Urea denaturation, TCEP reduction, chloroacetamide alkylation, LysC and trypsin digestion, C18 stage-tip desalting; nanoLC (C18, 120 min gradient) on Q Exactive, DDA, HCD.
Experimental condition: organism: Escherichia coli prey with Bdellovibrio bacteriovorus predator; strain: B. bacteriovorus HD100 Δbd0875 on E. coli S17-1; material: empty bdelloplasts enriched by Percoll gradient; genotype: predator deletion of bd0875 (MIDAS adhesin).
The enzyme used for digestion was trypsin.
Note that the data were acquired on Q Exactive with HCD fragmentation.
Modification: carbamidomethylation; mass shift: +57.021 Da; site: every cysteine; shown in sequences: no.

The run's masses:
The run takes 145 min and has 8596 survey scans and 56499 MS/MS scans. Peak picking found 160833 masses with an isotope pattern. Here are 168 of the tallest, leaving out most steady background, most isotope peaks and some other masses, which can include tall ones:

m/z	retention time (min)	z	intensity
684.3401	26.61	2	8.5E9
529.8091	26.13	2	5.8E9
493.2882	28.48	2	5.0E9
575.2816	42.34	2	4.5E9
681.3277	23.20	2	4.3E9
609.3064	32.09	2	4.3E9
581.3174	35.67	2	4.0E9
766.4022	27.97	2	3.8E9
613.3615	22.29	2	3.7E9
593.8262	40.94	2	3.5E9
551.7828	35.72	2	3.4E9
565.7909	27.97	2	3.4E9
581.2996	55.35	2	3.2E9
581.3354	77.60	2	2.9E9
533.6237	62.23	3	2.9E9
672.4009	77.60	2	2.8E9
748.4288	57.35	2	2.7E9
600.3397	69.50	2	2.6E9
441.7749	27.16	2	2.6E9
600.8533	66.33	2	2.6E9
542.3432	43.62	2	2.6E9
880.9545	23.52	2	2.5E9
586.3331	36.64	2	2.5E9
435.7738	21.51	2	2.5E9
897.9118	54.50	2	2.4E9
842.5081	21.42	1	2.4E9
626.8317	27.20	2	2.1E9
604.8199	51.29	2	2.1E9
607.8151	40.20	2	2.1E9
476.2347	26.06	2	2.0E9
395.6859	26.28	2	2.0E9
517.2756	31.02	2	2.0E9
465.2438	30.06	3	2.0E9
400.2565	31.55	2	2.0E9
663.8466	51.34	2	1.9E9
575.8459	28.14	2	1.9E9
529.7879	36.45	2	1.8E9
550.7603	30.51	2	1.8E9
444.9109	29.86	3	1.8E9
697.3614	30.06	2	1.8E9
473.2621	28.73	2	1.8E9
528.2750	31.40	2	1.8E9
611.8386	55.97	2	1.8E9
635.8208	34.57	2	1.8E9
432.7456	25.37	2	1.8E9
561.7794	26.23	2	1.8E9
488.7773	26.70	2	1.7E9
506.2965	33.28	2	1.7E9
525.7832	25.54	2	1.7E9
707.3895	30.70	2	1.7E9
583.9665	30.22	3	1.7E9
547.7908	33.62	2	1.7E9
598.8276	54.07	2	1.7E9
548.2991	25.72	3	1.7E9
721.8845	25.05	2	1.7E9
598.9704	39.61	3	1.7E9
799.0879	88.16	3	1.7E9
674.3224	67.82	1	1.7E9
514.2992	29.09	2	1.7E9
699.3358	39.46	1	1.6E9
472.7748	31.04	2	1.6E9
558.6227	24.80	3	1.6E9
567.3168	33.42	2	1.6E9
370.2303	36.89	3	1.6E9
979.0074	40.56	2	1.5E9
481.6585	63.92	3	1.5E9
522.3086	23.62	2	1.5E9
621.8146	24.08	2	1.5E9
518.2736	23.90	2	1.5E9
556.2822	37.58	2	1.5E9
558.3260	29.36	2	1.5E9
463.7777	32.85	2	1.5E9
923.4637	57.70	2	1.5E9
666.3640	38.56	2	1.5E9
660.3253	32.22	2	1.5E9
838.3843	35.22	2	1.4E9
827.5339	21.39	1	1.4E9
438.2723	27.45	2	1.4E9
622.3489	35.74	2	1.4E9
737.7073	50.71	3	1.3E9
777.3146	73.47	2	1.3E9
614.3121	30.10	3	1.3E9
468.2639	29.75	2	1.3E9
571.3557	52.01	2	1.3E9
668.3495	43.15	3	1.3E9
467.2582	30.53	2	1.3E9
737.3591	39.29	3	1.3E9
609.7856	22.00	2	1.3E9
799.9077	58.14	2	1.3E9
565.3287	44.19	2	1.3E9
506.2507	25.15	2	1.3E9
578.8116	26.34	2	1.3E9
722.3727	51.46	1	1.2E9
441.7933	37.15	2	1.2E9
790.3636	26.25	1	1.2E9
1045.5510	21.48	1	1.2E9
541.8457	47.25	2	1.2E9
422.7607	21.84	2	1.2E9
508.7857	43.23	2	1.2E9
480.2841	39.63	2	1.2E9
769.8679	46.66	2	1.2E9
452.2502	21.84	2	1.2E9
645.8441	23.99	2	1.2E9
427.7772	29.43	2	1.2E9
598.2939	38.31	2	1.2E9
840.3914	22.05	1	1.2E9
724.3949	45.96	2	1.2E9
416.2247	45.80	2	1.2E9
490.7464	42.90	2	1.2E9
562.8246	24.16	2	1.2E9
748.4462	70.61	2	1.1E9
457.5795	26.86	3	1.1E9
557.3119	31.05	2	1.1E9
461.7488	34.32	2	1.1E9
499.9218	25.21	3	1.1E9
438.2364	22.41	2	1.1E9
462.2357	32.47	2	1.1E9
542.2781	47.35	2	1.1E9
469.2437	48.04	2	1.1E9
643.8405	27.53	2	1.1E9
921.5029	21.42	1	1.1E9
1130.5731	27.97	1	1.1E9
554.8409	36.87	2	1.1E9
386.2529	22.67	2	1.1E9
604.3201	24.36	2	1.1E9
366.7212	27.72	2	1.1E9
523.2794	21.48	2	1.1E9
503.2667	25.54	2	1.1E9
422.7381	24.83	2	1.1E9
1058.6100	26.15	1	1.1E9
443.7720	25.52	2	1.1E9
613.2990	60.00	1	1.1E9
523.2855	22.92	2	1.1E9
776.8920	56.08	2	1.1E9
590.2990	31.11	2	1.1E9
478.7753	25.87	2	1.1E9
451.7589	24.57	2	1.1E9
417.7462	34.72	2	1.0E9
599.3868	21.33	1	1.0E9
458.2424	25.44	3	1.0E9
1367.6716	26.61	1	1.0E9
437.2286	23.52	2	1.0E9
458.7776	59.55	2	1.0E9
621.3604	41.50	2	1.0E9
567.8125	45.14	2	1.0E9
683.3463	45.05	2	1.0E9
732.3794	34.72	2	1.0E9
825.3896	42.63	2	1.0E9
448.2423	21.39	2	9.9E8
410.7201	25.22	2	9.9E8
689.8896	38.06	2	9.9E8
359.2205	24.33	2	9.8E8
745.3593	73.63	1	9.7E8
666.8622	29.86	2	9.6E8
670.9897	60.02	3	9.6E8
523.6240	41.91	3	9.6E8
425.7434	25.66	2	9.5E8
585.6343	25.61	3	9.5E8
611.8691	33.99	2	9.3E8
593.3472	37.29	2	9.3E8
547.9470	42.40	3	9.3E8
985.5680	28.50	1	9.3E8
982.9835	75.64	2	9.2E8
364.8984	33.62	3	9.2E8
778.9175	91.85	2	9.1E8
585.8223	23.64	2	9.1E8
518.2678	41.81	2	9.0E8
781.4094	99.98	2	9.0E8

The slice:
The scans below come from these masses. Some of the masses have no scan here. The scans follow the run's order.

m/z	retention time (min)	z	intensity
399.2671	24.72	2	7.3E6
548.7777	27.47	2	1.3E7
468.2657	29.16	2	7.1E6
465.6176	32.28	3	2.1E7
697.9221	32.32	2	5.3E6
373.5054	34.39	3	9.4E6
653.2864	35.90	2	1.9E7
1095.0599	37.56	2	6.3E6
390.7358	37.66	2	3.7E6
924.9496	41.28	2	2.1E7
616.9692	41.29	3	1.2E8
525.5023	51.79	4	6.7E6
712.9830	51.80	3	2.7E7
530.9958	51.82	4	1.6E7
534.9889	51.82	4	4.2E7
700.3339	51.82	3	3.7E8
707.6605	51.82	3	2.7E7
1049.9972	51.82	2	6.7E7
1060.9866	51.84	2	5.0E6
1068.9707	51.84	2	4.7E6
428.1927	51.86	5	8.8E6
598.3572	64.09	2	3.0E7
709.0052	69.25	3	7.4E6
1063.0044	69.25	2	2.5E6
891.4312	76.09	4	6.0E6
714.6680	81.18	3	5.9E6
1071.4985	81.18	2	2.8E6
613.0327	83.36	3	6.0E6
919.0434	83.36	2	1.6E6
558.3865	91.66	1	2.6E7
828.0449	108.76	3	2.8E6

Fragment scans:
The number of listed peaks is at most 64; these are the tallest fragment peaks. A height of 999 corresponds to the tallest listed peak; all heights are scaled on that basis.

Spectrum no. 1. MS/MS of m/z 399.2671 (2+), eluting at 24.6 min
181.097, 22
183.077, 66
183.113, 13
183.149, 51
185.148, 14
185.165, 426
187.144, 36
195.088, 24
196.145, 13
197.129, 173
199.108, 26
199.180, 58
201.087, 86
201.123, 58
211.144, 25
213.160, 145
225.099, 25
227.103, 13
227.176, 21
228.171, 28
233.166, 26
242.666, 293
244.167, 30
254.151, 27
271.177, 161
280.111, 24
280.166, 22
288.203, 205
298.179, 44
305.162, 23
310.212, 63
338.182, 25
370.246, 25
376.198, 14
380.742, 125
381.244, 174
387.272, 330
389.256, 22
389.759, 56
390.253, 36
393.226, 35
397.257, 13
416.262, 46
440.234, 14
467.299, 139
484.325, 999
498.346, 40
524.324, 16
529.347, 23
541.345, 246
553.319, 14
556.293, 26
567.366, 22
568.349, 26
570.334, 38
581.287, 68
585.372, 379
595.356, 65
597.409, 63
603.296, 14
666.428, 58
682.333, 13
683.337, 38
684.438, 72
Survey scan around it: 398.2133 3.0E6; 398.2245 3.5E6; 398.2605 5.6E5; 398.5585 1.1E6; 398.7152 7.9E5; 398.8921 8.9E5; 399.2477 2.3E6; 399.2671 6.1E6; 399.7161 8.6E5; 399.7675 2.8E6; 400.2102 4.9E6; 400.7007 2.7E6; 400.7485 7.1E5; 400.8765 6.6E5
Call: LVTPVLR
How sure: secure
Annotation:
- y2 +LR, 288.203
- y3 +V, 387.272
- y4 +P, 484.325
- y4^2, 242.666
- y5 +T, 585.372
- y6 +V, 684.438
- b2 +LV, 213.160
- y2-NH3, 271.177
- y3-NH3, 370.246
- y4-NH3, 467.299
- y5-H2O, 567.366
- y5-NH3, 568.349
- y6-H2O, 666.428
- a2, 185.165
- int. TP-H2O, 181.097
- int. VT-H2O, 183.113
- int. PV, 197.129
- int. TP, 199.108
- int. VT, 201.123
- int. VTP-H2O, 280.166
- int. VTP, 298.179
- int. PVL, 310.212

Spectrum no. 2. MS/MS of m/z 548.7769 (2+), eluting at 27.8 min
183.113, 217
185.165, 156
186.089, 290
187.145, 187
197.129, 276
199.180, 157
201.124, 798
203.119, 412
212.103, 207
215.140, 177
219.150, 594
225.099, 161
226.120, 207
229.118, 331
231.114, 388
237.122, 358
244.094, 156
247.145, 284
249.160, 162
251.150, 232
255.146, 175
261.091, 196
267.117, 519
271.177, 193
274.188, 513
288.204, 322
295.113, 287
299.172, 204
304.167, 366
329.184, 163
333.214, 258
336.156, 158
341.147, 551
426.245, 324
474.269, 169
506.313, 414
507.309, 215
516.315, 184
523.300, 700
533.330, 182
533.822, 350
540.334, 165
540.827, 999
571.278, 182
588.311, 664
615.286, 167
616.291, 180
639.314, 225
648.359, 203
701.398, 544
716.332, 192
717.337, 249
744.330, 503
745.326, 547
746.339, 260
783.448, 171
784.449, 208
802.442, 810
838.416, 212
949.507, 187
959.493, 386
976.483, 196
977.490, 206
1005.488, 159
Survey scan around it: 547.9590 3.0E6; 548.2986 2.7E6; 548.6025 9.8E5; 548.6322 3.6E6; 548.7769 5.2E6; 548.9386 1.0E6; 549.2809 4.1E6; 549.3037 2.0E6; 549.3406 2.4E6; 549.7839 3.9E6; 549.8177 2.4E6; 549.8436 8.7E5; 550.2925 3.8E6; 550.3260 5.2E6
Call: M[Oxidation]FTINAEVR
How sure: secure
Annotation:
- y2 +VR, 274.188
- y4 +AE, 474.269
- y5 +N, 588.311
- y6 +I, 701.398
- y7 +T, 802.442
- y8 +F, 949.507
- b2 +M[Oxidation]F, 295.113
- y5-NH3, 571.278
- b2-CH4SO, 231.114
- a2, 267.117

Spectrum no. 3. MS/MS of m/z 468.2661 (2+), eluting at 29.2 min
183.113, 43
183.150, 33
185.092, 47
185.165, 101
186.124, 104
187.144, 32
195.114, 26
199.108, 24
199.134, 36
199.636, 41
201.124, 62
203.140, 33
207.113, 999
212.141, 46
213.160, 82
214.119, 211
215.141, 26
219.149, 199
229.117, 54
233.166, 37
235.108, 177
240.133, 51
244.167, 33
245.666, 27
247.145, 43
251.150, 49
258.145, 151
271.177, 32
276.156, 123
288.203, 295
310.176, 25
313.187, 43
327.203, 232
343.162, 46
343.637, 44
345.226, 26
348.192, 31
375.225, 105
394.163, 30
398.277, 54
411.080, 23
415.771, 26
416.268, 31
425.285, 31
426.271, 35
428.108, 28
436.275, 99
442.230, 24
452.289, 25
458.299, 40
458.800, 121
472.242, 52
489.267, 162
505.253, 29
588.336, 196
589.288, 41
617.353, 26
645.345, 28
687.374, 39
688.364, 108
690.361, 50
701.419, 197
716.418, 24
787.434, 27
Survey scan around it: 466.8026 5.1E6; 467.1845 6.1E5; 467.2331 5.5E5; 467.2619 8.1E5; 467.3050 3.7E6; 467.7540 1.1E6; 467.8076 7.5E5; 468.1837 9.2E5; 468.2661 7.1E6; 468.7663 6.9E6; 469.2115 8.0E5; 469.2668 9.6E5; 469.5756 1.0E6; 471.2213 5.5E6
Call: SFLVNVEK
How sure: secure
Annotation:
- y2 +EK, 276.156
- y3 +V, 375.225
- y4 +N, 489.267
- y5 +V, 588.336
- y6 +L, 701.419
- b2 +SF, 235.108
- b3 +L, 348.192
- y2-H2O, 258.145
- y4-NH3, 472.242
- a2, 207.113
- int. LV-CO, 185.165
- int. VN-CO, 186.124
- int. VE-CO, 201.124
- int. LV, 213.160
- int. VN, 214.119
- int. VE, 229.117
- int. VNV, 313.187
- int. LVN, 327.203
- int. NVE, 343.162
- int. LVNV, 426.271
- int. VNVE, 442.230

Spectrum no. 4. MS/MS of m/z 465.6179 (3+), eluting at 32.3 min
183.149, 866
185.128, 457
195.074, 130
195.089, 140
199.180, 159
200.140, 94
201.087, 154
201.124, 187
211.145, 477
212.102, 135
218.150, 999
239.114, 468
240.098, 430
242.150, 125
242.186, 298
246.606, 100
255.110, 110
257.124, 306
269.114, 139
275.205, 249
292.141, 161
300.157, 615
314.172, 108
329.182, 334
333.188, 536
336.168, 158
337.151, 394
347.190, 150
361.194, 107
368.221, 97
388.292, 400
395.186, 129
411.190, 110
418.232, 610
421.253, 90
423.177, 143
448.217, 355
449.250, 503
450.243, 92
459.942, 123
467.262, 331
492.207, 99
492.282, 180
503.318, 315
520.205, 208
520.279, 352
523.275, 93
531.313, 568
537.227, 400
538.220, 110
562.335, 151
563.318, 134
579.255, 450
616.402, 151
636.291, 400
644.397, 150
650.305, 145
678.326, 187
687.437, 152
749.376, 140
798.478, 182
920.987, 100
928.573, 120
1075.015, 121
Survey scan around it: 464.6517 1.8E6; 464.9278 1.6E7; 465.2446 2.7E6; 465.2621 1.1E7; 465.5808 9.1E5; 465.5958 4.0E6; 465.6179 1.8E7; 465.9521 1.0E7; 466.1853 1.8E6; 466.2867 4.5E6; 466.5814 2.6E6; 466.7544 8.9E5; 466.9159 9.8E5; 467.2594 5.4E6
Call: QQPLLQAIDLKK
How sure: secure
Annotation:
- y2 +KK, 275.205
- y3 +L, 388.292
- y4 +D, 503.318
- y5 +I, 616.402
- y6 +A, 687.437
- y8 +LQ, 928.573
- b2 +QQ, 257.124
- b4 +PL, 467.262
- y7-NH3, 798.478
- b2-H2O, 239.114
- b2-NH3, 240.098
- b3-H2O, 336.168
- b3-NH3, 337.151
- b4-H2O, 449.250
- b5-H2O, 562.335
- b5-NH3, 563.318
- p-NH3^3, 459.942

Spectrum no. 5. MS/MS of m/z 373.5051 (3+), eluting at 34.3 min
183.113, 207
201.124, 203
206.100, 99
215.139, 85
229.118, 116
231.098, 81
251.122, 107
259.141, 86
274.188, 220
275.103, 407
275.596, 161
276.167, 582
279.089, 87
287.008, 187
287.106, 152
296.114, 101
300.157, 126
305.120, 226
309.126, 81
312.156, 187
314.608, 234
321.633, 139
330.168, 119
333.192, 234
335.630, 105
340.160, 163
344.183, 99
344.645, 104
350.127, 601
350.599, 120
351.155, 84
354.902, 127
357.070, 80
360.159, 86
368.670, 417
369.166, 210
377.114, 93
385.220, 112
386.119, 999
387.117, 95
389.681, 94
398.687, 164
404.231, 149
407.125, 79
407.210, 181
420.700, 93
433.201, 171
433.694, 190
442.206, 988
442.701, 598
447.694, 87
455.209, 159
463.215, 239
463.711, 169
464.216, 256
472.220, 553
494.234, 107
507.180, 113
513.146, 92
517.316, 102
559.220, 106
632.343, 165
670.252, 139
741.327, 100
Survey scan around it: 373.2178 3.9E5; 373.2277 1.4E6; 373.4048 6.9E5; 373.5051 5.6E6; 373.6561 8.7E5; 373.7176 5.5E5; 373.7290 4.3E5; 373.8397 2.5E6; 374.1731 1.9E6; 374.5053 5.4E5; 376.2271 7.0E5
Call: no peptide assigned

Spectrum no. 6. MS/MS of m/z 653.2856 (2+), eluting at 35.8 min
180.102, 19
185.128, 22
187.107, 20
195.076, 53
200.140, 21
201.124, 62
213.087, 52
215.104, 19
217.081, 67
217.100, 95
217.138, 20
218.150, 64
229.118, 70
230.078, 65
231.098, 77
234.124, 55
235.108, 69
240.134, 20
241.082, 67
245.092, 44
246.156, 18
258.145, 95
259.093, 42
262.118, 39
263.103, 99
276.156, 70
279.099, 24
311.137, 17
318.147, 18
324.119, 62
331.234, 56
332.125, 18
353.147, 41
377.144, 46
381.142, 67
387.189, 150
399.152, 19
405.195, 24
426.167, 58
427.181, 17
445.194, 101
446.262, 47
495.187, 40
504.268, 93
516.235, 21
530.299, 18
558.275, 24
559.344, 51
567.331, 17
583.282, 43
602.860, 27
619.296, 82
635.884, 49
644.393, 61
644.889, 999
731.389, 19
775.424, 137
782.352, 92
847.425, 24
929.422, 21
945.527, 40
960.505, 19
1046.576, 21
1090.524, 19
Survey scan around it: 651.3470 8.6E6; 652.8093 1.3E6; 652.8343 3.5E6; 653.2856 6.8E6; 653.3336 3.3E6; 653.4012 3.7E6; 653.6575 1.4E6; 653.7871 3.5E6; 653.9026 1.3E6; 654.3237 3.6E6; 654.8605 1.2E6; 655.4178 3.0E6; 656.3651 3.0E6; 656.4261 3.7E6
Call: FDNFYDVEEK
How sure: secure
Annotation:
- y2 +EK, 276.156
- y3 +E, 405.195
- y4 +V, 504.268
- y5 +D, 619.296
- y6 +Y, 782.352
- y7 +F, 929.422
- b2 +FD, 263.103
- b3 +N, 377.144
- y2-H2O, 258.145
- y3-H2O, 387.189
- b2-H2O, 245.092
- a2, 235.108
- int. FYD, 426.167

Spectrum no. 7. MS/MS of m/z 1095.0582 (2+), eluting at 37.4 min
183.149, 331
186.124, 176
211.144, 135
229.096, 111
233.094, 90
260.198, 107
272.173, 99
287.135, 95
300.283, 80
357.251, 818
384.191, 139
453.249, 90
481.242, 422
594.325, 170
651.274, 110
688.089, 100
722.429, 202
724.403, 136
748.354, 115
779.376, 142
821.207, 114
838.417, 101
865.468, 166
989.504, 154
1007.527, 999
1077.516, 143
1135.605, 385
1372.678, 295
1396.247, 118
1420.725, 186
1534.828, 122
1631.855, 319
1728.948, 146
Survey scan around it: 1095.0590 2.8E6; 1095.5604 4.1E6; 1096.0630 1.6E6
Call: MTNNPPSAQIKPGEYGFPLK
How sure: uncertain
Competing matches: MTNNPPSAQIKPGEYGFPIK, uncertain
Mass alone cannot separate the I and L versions.
Annotation for the first candidate:
- y2 +LK, 260.198
- y3 +P, 357.251
- y6 +YGF, 724.403
- y9 +PGE, 1007.527
- y10 +K, 1135.605
- y14, 1534.828
- y15 +P, 1631.855
- y16 +P, 1728.948
- b2 +MT, 233.094
- y9-H2O, 989.504
- int. PL-CO, 183.149
- int. PL, 211.144
- int. SAQ, 287.135
- int. PSAQ, 384.191
- int. PPSAQ, 481.242
- int. PPSAQI, 594.325
- int. PGEYGF, 651.274

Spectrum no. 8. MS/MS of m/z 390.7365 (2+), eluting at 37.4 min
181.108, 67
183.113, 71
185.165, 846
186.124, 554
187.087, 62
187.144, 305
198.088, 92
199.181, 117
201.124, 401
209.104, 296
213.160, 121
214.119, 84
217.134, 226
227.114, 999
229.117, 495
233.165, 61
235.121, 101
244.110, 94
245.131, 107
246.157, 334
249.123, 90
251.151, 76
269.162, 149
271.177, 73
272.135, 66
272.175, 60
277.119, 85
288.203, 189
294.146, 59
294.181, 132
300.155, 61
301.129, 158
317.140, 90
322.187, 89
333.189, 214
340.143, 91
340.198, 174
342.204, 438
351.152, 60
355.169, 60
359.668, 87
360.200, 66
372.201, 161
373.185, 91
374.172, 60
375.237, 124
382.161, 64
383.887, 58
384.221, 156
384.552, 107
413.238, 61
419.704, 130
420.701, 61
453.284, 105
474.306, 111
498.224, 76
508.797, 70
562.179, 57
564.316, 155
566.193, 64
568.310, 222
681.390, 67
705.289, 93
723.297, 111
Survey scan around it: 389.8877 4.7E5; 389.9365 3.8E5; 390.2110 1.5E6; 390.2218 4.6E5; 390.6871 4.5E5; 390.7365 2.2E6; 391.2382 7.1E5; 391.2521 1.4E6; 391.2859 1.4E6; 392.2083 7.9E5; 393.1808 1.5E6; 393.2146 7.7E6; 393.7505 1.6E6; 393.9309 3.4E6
Call: VLDLIAH
How sure: secure
Annotation:
- y2 +AH, 227.114
- y3 +I, 340.198
- y4 +L, 453.284
- y5 +D, 568.310
- y6 +L, 681.390
- b2 +VL, 213.160
- y2-H2O, 209.104
- y3-H2O, 322.187
- a2, 185.165
- int. LDL, 342.204
- int. DLIA, 413.238

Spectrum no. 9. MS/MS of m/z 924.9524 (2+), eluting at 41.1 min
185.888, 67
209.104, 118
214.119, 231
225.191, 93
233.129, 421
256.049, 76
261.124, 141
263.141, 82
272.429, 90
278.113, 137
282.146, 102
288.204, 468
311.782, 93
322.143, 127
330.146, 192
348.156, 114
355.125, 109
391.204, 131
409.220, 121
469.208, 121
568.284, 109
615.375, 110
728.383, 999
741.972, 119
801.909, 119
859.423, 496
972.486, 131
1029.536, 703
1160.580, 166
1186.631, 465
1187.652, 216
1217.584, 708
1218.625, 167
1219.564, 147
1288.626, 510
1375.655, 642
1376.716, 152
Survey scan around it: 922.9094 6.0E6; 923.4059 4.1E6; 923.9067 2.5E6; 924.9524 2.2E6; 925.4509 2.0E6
Call: VNPYSAGMGLMPGHVYR
How sure: secure
Annotation:
- y6, 728.383
- y7 +M, 859.423
- y9 +GL, 1029.536
- y10 +M, 1160.580
- y11 +G, 1217.584
- y12 +A, 1288.626
- y13 +S, 1375.655
- b2 +VN, 214.119
- int. PY-CO, 233.129
- int. PY, 261.124
- int. VY, 263.141
- int. PYS-H2O, 330.146
- int. PYS, 348.156

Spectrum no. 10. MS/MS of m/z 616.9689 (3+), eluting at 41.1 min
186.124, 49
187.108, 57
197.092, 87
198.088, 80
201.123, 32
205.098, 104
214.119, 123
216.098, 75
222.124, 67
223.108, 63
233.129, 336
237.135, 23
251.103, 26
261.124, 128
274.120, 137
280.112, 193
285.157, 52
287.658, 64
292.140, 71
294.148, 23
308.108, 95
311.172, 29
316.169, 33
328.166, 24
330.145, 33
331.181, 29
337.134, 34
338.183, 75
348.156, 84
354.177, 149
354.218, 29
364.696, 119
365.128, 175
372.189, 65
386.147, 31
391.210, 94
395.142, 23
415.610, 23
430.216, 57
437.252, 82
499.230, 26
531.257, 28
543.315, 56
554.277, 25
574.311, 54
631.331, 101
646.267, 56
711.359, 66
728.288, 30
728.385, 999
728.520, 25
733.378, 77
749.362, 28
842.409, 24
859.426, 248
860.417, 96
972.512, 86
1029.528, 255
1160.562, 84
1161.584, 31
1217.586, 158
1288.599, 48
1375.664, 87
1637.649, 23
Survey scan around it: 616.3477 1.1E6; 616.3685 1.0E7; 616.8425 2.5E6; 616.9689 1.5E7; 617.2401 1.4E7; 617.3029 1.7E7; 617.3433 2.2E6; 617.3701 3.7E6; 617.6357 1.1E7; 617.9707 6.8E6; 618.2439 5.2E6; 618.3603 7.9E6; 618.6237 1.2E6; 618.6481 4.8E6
Same neutral mass as scan 9, in a different charge state and at about the same time. The peaks in common include scan 9's b2, y6, y7, y9, y10, y11 and y13.
Call: VNPYSAGMGLMPGHVYR
How sure: secure
Annotation:
- y2 +YR, 338.183
- y3 +V, 437.252
- y4 +H, 574.311
- y4^2, 287.658
- y5 +G, 631.331
- y5^2, 316.169
- y6 +P, 728.385
- y6^2, 364.696
- y7 +M, 859.426
- y7^2, 430.216
- y8 +L, 972.512
- y9 +G, 1029.528
- y10 +M, 1160.562
- y11 +G, 1217.586
- y13 +SA, 1375.664
- b2 +VN, 214.119
- b3 +P, 311.172
- y6-NH3, 711.359
- b2-NH3, 197.092
- b3-NH3, 294.148
- a2, 186.124
- int. SAG-H2O, 198.088
- int. SAG, 216.098
- int. YS-CO, 223.108
- int. PY-CO, 233.129
- int. HV, 237.135
- int. YS, 251.103
- int. PY, 261.124
- int. PGH, 292.140
- int. PYS-H2O, 330.145
- int. PYS, 348.156
- int. PGHV, 391.210
- int. PGHVY, 554.277

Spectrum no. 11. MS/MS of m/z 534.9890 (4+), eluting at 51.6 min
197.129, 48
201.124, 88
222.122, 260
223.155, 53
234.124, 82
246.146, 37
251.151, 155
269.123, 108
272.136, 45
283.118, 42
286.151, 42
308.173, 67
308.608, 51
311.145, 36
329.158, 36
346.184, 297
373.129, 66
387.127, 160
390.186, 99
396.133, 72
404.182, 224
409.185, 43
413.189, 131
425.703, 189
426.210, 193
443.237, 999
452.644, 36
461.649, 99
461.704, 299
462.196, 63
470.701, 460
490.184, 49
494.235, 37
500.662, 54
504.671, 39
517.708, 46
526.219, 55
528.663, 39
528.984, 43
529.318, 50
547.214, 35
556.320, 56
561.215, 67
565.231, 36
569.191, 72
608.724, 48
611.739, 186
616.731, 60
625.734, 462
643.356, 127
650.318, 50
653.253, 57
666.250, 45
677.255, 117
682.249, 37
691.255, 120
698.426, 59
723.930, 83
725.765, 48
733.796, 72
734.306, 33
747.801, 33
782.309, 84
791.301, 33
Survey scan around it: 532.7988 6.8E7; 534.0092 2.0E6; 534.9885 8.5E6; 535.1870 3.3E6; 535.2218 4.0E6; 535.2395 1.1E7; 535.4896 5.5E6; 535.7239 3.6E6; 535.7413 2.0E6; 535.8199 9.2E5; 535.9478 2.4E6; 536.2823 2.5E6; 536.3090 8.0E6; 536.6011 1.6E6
Call: IHGLADCMQGEMISLPGNR plus a calcium ion in place of two protons (+37.947 Da), site not determined
How sure: probable
Annotation:
- y3 +GNR, 346.184
- y4 +P, 443.237
- y4^2, 222.122
- y5 +L, 556.320
- y6 +S, 643.356
- b2 +IH, 251.151
- b3 +G, 308.173
- b10^2, 561.215
- b11^2 +E, 625.734
- b12^2 +M, 691.255
- b13^2 +I, 747.801
- y2-NH3, 272.136
- y3-NH3, 329.158
- y4-NH3, 426.210
- b11-H2O^2, 616.731
- b12-H2O^2, 682.249
- b14-H2O^2, 782.309
- a2, 223.155
- int. IS, 201.124
- int. PGN, 269.123

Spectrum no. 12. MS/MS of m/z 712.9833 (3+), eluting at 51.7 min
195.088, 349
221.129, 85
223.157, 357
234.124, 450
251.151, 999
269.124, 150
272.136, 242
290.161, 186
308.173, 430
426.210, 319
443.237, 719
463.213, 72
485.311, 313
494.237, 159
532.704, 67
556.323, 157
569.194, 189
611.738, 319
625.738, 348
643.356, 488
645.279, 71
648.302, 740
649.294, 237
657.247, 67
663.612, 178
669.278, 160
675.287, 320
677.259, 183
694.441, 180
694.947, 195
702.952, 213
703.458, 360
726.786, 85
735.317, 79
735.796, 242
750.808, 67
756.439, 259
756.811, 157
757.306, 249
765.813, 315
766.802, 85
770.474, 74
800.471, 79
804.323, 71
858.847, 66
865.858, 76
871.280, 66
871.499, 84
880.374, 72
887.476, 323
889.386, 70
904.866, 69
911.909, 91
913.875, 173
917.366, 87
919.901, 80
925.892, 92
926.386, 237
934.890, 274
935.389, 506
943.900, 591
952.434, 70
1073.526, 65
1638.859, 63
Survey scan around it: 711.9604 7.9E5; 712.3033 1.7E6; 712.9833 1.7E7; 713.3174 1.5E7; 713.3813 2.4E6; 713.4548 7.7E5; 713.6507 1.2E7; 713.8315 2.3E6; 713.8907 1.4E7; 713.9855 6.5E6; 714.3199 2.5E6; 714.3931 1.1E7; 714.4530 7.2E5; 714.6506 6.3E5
The same neutral mass as scan 11, in a different charge state and at about the same time. The peaks in common include scan 11's b2, b3, b11^2, y4, y5 and y6.
Call: IHGLADCMQGEMISLPGNR and a calcium ion in place of two protons (+37.947 Da), position not fixed by the fragments
How sure: probable
Annotation:
- y4, 443.237
- y5 +L, 556.323
- y6 +S, 643.356
- y7 +I, 756.439
- y8 +M, 887.476
- y15^2, 858.847
- y17^2 +GL, 943.900
- y18^3 +H, 675.287
- b2 +IH, 251.151
- b3 +G, 308.173
- b9^2, 532.704
- b11^2 +GE, 625.738
- y2-NH3, 272.136
- y4-NH3, 426.210
- y17-H2O^2, 934.890
- y17-NH3^2, 935.389
- b3-H2O, 290.161
- a2, 223.157
- int. HG, 195.088
- int. PGN, 269.124

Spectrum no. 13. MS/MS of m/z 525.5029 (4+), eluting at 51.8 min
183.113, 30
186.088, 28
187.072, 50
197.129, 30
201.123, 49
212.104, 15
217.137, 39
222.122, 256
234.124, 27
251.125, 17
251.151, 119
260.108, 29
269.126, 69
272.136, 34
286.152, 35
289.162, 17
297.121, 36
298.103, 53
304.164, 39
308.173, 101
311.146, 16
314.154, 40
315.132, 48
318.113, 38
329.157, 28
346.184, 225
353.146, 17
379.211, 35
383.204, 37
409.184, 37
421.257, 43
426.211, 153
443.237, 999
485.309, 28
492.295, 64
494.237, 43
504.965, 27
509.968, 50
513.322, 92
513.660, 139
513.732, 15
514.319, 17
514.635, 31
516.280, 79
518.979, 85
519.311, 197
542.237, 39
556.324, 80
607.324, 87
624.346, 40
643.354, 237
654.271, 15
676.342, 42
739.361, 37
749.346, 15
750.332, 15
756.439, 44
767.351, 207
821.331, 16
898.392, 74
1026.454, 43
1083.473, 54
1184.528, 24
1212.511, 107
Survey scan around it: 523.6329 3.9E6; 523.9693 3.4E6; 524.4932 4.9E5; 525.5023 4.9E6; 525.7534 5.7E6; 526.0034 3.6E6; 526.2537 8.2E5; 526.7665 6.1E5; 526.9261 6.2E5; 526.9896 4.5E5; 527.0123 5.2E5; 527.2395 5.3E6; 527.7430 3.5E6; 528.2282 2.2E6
Relative to scan 11, the neutral mass is about 37.94 Da lighter. The peaks in common include scan 11's b2, b3, y3, y4, y4^2, y5 and y6. Shifted by that mass, divided by the ion's charge: scan 11's b10^2 to 542.237.
Call: IHGLADCMQGEMISLPGNR
How sure: secure
Annotation:
- y2 +NR, 289.162
- y3 +G, 346.184
- y4 +P, 443.237
- y4^2, 222.122
- y5 +L, 556.324
- y6 +S, 643.354
- y7 +I, 756.439
- b2 +IH, 251.151
- b3 +G, 308.173
- b4 +L, 421.257
- b5 +A, 492.295
- b6 +D, 607.324
- b6^2, 304.164
- b7 +C, 767.351
- b8 +M, 898.392
- b9 +Q, 1026.454
- b9^2, 513.732
- b10 +G, 1083.473
- b10^2, 542.237
- b11 +E, 1212.511
- y2-NH3, 272.136
- y3-NH3, 329.157
- y4-NH3, 426.211
- b7-H2O, 749.346
- a7, 739.361
- a11, 1184.528
- int. IS-H2O, 183.113
- int. QG, 186.088
- int. AD, 187.072
- int. IS, 201.123
- int. MQ, 260.108
- int. PGN, 269.126
- int. QGE-H2O, 297.121
- int. QGE, 315.132
- int. GEM, 318.113
- int. HGLA, 379.211

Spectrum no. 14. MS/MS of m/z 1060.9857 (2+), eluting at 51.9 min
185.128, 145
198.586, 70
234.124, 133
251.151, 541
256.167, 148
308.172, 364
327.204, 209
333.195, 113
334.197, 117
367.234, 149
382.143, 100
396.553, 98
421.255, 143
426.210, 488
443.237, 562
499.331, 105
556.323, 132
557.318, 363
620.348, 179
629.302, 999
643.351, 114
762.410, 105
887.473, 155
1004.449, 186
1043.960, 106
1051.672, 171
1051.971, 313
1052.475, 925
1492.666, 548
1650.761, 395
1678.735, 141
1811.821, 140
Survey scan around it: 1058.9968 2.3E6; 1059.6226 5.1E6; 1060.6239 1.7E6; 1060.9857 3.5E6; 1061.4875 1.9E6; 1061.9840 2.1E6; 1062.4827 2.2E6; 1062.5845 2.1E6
Compared with scan 13, the neutral mass is about 21.97 Da heavier. Recurring here: scan 13's b2, b3, b4, y4, y5 and y6. Moved by the same mass: scan 13's b6 to 629.302.
Call: IHGLADCMQGEMISLPGNR + a sodium ion in place of a proton (+21.982 Da) (site open)
How sure: probable
Annotation:
- y4, 443.237
- y5 +L, 556.323
- y6 +S, 643.351
- y8 +MI, 887.473
- y13, 1492.666
- y18^2, 1004.449
- b2 +IH, 251.151
- b3 +G, 308.172
- b4 +L, 421.255
- b6 +AD[Cation:Na], 629.302
- b15, 1678.735
- y4-NH3, 426.210
- p-H2O^2, 1051.971
- p-NH3^2, 1052.475
- int. LA, 185.128

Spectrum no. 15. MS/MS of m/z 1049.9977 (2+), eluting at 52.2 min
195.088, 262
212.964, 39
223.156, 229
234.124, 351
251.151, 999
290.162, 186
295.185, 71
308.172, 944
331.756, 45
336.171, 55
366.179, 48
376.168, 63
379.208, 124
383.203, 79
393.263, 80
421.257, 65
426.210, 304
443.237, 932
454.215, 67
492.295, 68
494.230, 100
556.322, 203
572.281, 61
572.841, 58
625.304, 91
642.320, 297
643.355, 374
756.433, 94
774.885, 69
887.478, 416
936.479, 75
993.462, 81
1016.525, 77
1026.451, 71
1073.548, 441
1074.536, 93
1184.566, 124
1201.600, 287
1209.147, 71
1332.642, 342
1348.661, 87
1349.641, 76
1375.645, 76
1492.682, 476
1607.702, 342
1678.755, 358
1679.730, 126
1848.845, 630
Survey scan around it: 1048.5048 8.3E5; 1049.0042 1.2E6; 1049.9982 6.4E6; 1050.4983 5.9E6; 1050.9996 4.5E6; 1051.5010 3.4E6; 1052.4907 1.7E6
Same neutral mass as scan 13, in a different charge state and at about the same time. The peaks in common include scan 13's b3, b4, b5, b9, y4, y5, y6 and y7.
Call: IHGLADCMQGEMISLPGNR
How sure: secure
Annotation:
- y4, 443.237
- y5 +L, 556.322
- y6 +S, 643.355
- y7 +I, 756.433
- y8 +M, 887.478
- y9 +E, 1016.525
- y10 +G, 1073.548
- y11 +Q, 1201.600
- y12 +M, 1332.642
- y13 +C, 1492.682
- y14 +D, 1607.702
- y17 +GLA, 1848.845
- y18^2 +H, 993.462
- b2 +IH, 251.151
- b3 +G, 308.172
- b4 +L, 421.257
- b5 +A, 492.295
- b9, 1026.451
- y4-NH3, 426.210
- y11-NH3, 1184.566
- b3-H2O, 290.162
- a2, 223.156
- a4, 393.263
- int. HG, 195.088
- int. HGLA, 379.208

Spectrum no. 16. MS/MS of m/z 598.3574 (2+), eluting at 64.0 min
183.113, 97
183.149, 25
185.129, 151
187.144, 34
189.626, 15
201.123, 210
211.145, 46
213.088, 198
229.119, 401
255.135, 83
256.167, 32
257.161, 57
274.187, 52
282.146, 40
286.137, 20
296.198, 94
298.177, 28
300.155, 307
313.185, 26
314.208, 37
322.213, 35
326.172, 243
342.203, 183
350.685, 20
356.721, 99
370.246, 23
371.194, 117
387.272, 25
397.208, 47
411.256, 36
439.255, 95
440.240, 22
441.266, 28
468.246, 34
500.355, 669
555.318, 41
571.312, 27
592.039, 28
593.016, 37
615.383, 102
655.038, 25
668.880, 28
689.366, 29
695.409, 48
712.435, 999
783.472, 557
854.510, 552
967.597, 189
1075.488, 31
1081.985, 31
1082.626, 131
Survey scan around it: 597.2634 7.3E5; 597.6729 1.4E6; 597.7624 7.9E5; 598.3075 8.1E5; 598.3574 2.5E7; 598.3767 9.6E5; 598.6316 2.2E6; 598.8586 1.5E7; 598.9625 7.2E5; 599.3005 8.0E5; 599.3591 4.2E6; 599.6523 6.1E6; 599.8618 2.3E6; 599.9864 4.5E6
Call: LDLAAPDIIVR
How sure: secure
Annotation:
- y2 +VR, 274.187
- y3 +I, 387.272
- y4 +I, 500.355
- y5 +D, 615.383
- y6 +P, 712.435
- y6^2, 356.721
- y7 +A, 783.472
- y8 +A, 854.510
- y9 +L, 967.597
- y10 +D, 1082.626
- b2 +LD, 229.119
- b3 +L, 342.203
- y2-NH3, 257.161
- y3-NH3, 370.246
- y6-NH3, 695.409
- a2, 201.123
- a3, 314.208
- int. LA, 185.129
- int. PD, 213.088
- int. LAA, 256.167
- int. DLA, 300.155
- int. PDI, 326.172
- int. DLAA, 371.194
- int. APDI, 397.208
- int. PDII, 439.255

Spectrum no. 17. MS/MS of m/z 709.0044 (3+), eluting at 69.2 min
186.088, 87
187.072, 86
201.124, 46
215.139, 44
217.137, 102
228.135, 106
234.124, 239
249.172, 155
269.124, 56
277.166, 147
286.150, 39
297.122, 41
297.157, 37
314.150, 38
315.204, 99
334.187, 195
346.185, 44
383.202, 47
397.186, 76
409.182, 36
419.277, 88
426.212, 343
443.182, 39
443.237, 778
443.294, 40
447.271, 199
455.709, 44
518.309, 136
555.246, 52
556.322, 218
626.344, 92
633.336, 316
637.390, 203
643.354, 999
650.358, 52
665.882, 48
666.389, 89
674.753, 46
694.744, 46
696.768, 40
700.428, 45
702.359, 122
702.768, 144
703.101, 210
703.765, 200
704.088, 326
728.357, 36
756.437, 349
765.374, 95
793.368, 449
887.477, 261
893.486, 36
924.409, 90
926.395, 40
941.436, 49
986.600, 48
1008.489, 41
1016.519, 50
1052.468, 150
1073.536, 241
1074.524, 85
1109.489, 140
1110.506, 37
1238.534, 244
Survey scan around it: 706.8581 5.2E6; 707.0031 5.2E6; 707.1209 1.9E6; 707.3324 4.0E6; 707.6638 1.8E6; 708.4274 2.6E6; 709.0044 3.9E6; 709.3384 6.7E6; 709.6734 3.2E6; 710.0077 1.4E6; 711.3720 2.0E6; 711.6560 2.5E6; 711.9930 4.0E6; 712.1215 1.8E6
Relative to scan 13, this peptide measures about 26.01 Da heavier. Recurring here: that scan's y3, y4, y5, y6 and y7. Moved by the same mass: that scan's b2 to 277.166, b3 to 334.187, b4 to 447.271, b5 to 518.309, b6 to 633.336.
Call: [Delta:H(2)C(2)]-IHGLADCMQGEMISLPGNR
How sure: probable
Annotation:
- y3 +GNR, 346.185
- y4 +P, 443.237
- y5 +L, 556.322
- y6 +S, 643.354
- y7 +I, 756.437
- y8 +M, 887.477
- y9 +E, 1016.519
- y10 +G, 1073.536
- b2 +[Delta:H(2)C(2)]-IH, 277.166
- b3 +G, 334.187
- b4 +L, 447.271
- b5 +A, 518.309
- b6 +D, 633.336
- b7 +C, 793.368
- b7^2, 397.186
- b8 +M, 924.409
- b9 +Q, 1052.468
- b10 +G, 1109.489
- b10^2, 555.246
- b11 +E, 1238.534
- y4-NH3, 426.212
- a2, 249.172
- a4, 419.277
- a7, 765.374
- int. QG, 186.088
- int. AD, 187.072
- int. IS, 201.124
- int. PGN, 269.124

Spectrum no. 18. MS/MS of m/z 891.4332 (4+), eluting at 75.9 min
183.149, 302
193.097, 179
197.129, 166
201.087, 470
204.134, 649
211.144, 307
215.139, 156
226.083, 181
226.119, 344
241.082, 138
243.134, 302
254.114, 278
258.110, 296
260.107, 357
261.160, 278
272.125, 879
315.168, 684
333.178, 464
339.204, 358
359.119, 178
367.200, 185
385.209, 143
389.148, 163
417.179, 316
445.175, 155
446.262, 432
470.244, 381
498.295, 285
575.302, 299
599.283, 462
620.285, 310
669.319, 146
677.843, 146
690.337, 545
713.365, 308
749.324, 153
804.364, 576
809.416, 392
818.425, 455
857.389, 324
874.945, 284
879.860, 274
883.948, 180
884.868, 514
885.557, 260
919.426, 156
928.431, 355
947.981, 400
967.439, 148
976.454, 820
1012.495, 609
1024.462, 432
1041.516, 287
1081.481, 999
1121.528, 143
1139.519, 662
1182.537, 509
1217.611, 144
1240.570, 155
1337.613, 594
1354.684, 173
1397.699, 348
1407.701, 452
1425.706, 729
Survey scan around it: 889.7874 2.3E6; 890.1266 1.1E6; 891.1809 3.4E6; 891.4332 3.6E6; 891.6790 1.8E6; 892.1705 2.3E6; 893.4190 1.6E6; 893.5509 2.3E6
Call: EAALLAYVDRDHAPLM[Oxidation]QEINQSGGYNDEIEGK
How sure: probable
Annotation:
- y2 +GK, 204.134
- y3 +E, 333.178
- y4 +I, 446.262
- y5 +E, 575.302
- y6 +D, 690.337
- y7 +N, 804.364
- y8 +Y, 967.439
- y9 +G, 1024.462
- y10 +G, 1081.481
- y30^3, 1121.528
- b2 +EA, 201.087
- b3 +A, 272.125
- b4 +L, 385.209
- b5 +L, 498.295
- b11, 1217.611
- b12 +H, 1354.684
- b12^2, 677.843
- b13 +A, 1425.706
- b13^2, 713.365
- b15^2 +PL, 818.425
- b31^3, 1139.519
- y3-H2O, 315.168
- b3-H2O, 254.114
- b4-H2O, 367.200
- b12-NH3^2, 669.319
- b13-H2O, 1407.701
- b15-H2O^2, 809.416
- int. PL-CO, 183.149
- int. PL, 211.144
- int. EI-CO, 215.139
- int. EI, 243.134
- int. QE, 258.110
- int. NDE, 359.119

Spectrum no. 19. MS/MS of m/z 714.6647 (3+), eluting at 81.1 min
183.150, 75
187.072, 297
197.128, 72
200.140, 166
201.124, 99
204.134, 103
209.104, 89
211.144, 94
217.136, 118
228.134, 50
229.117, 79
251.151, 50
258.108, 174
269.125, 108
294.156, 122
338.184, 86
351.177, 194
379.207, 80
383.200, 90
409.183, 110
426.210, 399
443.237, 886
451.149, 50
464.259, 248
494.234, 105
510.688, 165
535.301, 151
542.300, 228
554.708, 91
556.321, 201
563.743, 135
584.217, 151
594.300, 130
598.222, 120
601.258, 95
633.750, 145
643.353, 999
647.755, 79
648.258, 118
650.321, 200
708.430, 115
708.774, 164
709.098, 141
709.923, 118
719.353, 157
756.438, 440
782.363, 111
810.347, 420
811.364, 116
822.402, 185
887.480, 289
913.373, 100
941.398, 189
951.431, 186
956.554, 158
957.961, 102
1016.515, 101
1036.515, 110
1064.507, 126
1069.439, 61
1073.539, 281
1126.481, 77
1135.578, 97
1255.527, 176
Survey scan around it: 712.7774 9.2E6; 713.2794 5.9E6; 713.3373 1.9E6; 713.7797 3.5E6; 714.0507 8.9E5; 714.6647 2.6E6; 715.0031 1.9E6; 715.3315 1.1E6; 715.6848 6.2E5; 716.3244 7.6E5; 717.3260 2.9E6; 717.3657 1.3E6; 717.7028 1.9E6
Against scan 13, this peptide measures about 42.99 Da heavier. Shared peaks include that scan's y4, y5, y6 and y7. Shifted by that mass, divided by the ion's charge: that scan's b6 to 650.321, b7 to 810.347, b8 to 941.398, b10 to 1126.481, b10^2 to 563.743.
Call: [Carbamyl]-IHGLADCMQGEMISLPGNR
How sure: probable
Annotation:
- y4, 443.237
- y5 +L, 556.321
- y6 +S, 643.353
- y7 +I, 756.438
- y8 +M, 887.480
- y9 +E, 1016.515
- y10 +G, 1073.539
- b2 +[Carbamyl]-IH, 294.156
- b3 +G, 351.177
- b4 +L, 464.259
- b5 +A, 535.301
- b6 +D, 650.321
- b7 +C, 810.347
- b8 +M, 941.398
- b10 +QG, 1126.481
- b10^2, 563.743
- b11 +E, 1255.527
- y4-NH3, 426.210
- a7, 782.363
- int. LP-CO, 183.150
- int. AD, 187.072
- int. IS, 201.124
- int. LP, 211.144
- int. PGN, 269.125
- int. HGLA, 379.207

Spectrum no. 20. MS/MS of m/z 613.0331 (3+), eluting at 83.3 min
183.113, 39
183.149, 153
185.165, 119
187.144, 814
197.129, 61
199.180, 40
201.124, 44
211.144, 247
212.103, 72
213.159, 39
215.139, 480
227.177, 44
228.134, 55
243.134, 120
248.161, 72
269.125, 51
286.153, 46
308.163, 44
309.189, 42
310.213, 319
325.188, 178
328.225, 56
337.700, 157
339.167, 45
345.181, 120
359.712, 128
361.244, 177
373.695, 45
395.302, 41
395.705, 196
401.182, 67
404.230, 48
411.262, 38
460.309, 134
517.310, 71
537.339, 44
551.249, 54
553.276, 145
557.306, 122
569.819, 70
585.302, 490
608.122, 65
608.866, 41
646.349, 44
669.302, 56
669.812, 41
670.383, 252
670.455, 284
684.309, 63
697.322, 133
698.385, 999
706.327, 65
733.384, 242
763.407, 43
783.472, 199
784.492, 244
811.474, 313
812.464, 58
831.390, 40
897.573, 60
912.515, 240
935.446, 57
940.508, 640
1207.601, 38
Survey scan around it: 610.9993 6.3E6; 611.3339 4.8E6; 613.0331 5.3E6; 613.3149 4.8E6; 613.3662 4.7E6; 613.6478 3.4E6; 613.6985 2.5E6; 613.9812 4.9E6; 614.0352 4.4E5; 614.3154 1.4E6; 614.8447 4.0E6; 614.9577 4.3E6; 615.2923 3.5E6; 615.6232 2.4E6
Call: ERDLALIEINPLVITK
How sure: secure
Annotation:
- y2 +TK, 248.161
- y3 +I, 361.244
- y4 +V, 460.309
- y6 +PL, 670.455
- y7 +N, 784.492
- y8 +I, 897.573
- b2 +ER, 286.153
- b3 +D, 401.182
- b5 +LA, 585.302
- b6 +L, 698.385
- b7 +I, 811.474
- b8 +E, 940.508
- b2-NH3, 269.125
- a5, 557.306
- a7, 783.472
- a8, 912.515
- int. PLV, 310.213
- int. INP, 325.188

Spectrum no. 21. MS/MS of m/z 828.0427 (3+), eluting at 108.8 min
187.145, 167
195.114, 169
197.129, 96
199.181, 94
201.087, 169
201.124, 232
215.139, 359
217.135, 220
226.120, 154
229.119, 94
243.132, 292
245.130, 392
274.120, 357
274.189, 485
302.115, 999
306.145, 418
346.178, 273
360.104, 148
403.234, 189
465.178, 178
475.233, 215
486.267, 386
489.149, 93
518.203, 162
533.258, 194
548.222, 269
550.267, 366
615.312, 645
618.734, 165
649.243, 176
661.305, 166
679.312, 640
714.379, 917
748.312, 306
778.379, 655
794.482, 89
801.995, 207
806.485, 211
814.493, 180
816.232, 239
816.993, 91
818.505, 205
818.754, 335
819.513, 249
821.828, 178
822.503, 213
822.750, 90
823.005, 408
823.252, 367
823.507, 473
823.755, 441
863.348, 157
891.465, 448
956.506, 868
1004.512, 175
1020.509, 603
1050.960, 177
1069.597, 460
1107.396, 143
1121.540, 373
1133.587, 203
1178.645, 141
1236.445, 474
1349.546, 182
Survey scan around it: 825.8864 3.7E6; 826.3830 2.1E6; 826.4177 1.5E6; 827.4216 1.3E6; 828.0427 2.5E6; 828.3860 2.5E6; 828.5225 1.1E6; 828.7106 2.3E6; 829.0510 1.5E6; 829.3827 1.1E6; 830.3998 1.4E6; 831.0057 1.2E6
Call: NKCDMVDDEELLELVEM[Oxidation]EVR
How sure: secure
Annotation:
- y2 +VR, 274.189
- y3 +E, 403.234
- y4 +M[Oxidation], 550.267
- y5 +E, 679.312
- y6 +V, 778.379
- y7 +L, 891.465
- y8 +E, 1020.509
- y9 +L, 1133.587
- b4, 518.203
- b5 +M, 649.243
- b6 +V, 748.312
- b7 +D, 863.348
- b9 +DE, 1107.396
- b10 +E, 1236.445
- b10^2, 618.734
- b11 +L, 1349.546
- y4-CH4SO, 486.267
- y5-CH4SO, 615.312
- y5-H2O, 661.305
- y6-CH4SO, 714.379
- y8-CH4SO, 956.506
- y9-CH4SO, 1069.597
- b2-NH3, 226.120
- int. DDE, 360.104
- int. DDEE, 489.149

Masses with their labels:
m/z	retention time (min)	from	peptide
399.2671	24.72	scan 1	LVTPVLR
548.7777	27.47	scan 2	M[Oxidation]FTINAEVR
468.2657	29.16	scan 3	SFLVNVEK
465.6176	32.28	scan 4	QQPLLQAIDLKK
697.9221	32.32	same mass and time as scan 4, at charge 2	QQPLLQAIDLKK
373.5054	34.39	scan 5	unlabelled
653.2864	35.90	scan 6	FDNFYDVEEK
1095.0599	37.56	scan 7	MTNNPPSAQIKPGEYGFPLK (I or L uncertain)
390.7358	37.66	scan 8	VLDLIAH
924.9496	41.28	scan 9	VNPYSAGMGLMPGHVYR
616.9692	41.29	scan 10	VNPYSAGMGLMPGHVYR
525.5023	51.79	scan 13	IHGLADCMQGEMISLPGNR
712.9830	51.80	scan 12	IHGLADCMQGEMISLPGNR and a calcium ion in place of two protons (+37.947 Da), position not fixed by the fragments
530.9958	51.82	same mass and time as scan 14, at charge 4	IHGLADCMQGEMISLPGNR plus a sodium ion in place of a proton (+21.982 Da), site not determined
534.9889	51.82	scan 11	IHGLADCMQGEMISLPGNR with a calcium ion in place of two protons (+37.947 Da); the site is not settled
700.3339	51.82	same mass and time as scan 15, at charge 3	IHGLADCMQGEMISLPGNR
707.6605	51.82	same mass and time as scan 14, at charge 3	IHGLADCMQGEMISLPGNR + a sodium ion in place of a proton (+21.982 Da) (site open)
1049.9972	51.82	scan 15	IHGLADCMQGEMISLPGNR
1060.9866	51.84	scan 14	IHGLADCMQGEMISLPGNR + a sodium ion in place of a proton (+21.982 Da) (site open)
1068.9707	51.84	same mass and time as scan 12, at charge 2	IHGLADCMQGEMISLPGNR + a calcium ion in place of two protons (+37.947 Da) (site open)
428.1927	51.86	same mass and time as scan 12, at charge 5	IHGLADCMQGEMISLPGNR and a calcium ion in place of two protons (+37.947 Da), position not fixed by the fragments
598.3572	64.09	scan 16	LDLAAPDIIVR
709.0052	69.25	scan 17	[Delta:H(2)C(2)]-IHGLADCMQGEMISLPGNR
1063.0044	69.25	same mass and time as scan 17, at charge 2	[Delta:H(2)C(2)]-IHGLADCMQGEMISLPGNR
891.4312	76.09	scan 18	EAALLAYVDRDHAPLM[Oxidation]QEINQSGGYNDEIEGK
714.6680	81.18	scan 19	[Carbamyl]-IHGLADCMQGEMISLPGNR
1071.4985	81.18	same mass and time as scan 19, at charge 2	[Carbamyl]-IHGLADCMQGEMISLPGNR
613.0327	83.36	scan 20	ERDLALIEINPLVITK
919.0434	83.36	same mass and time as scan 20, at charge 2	ERDLALIEINPLVITK
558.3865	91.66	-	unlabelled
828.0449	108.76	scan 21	NKCDMVDDEELLELVEM[Oxidation]EVR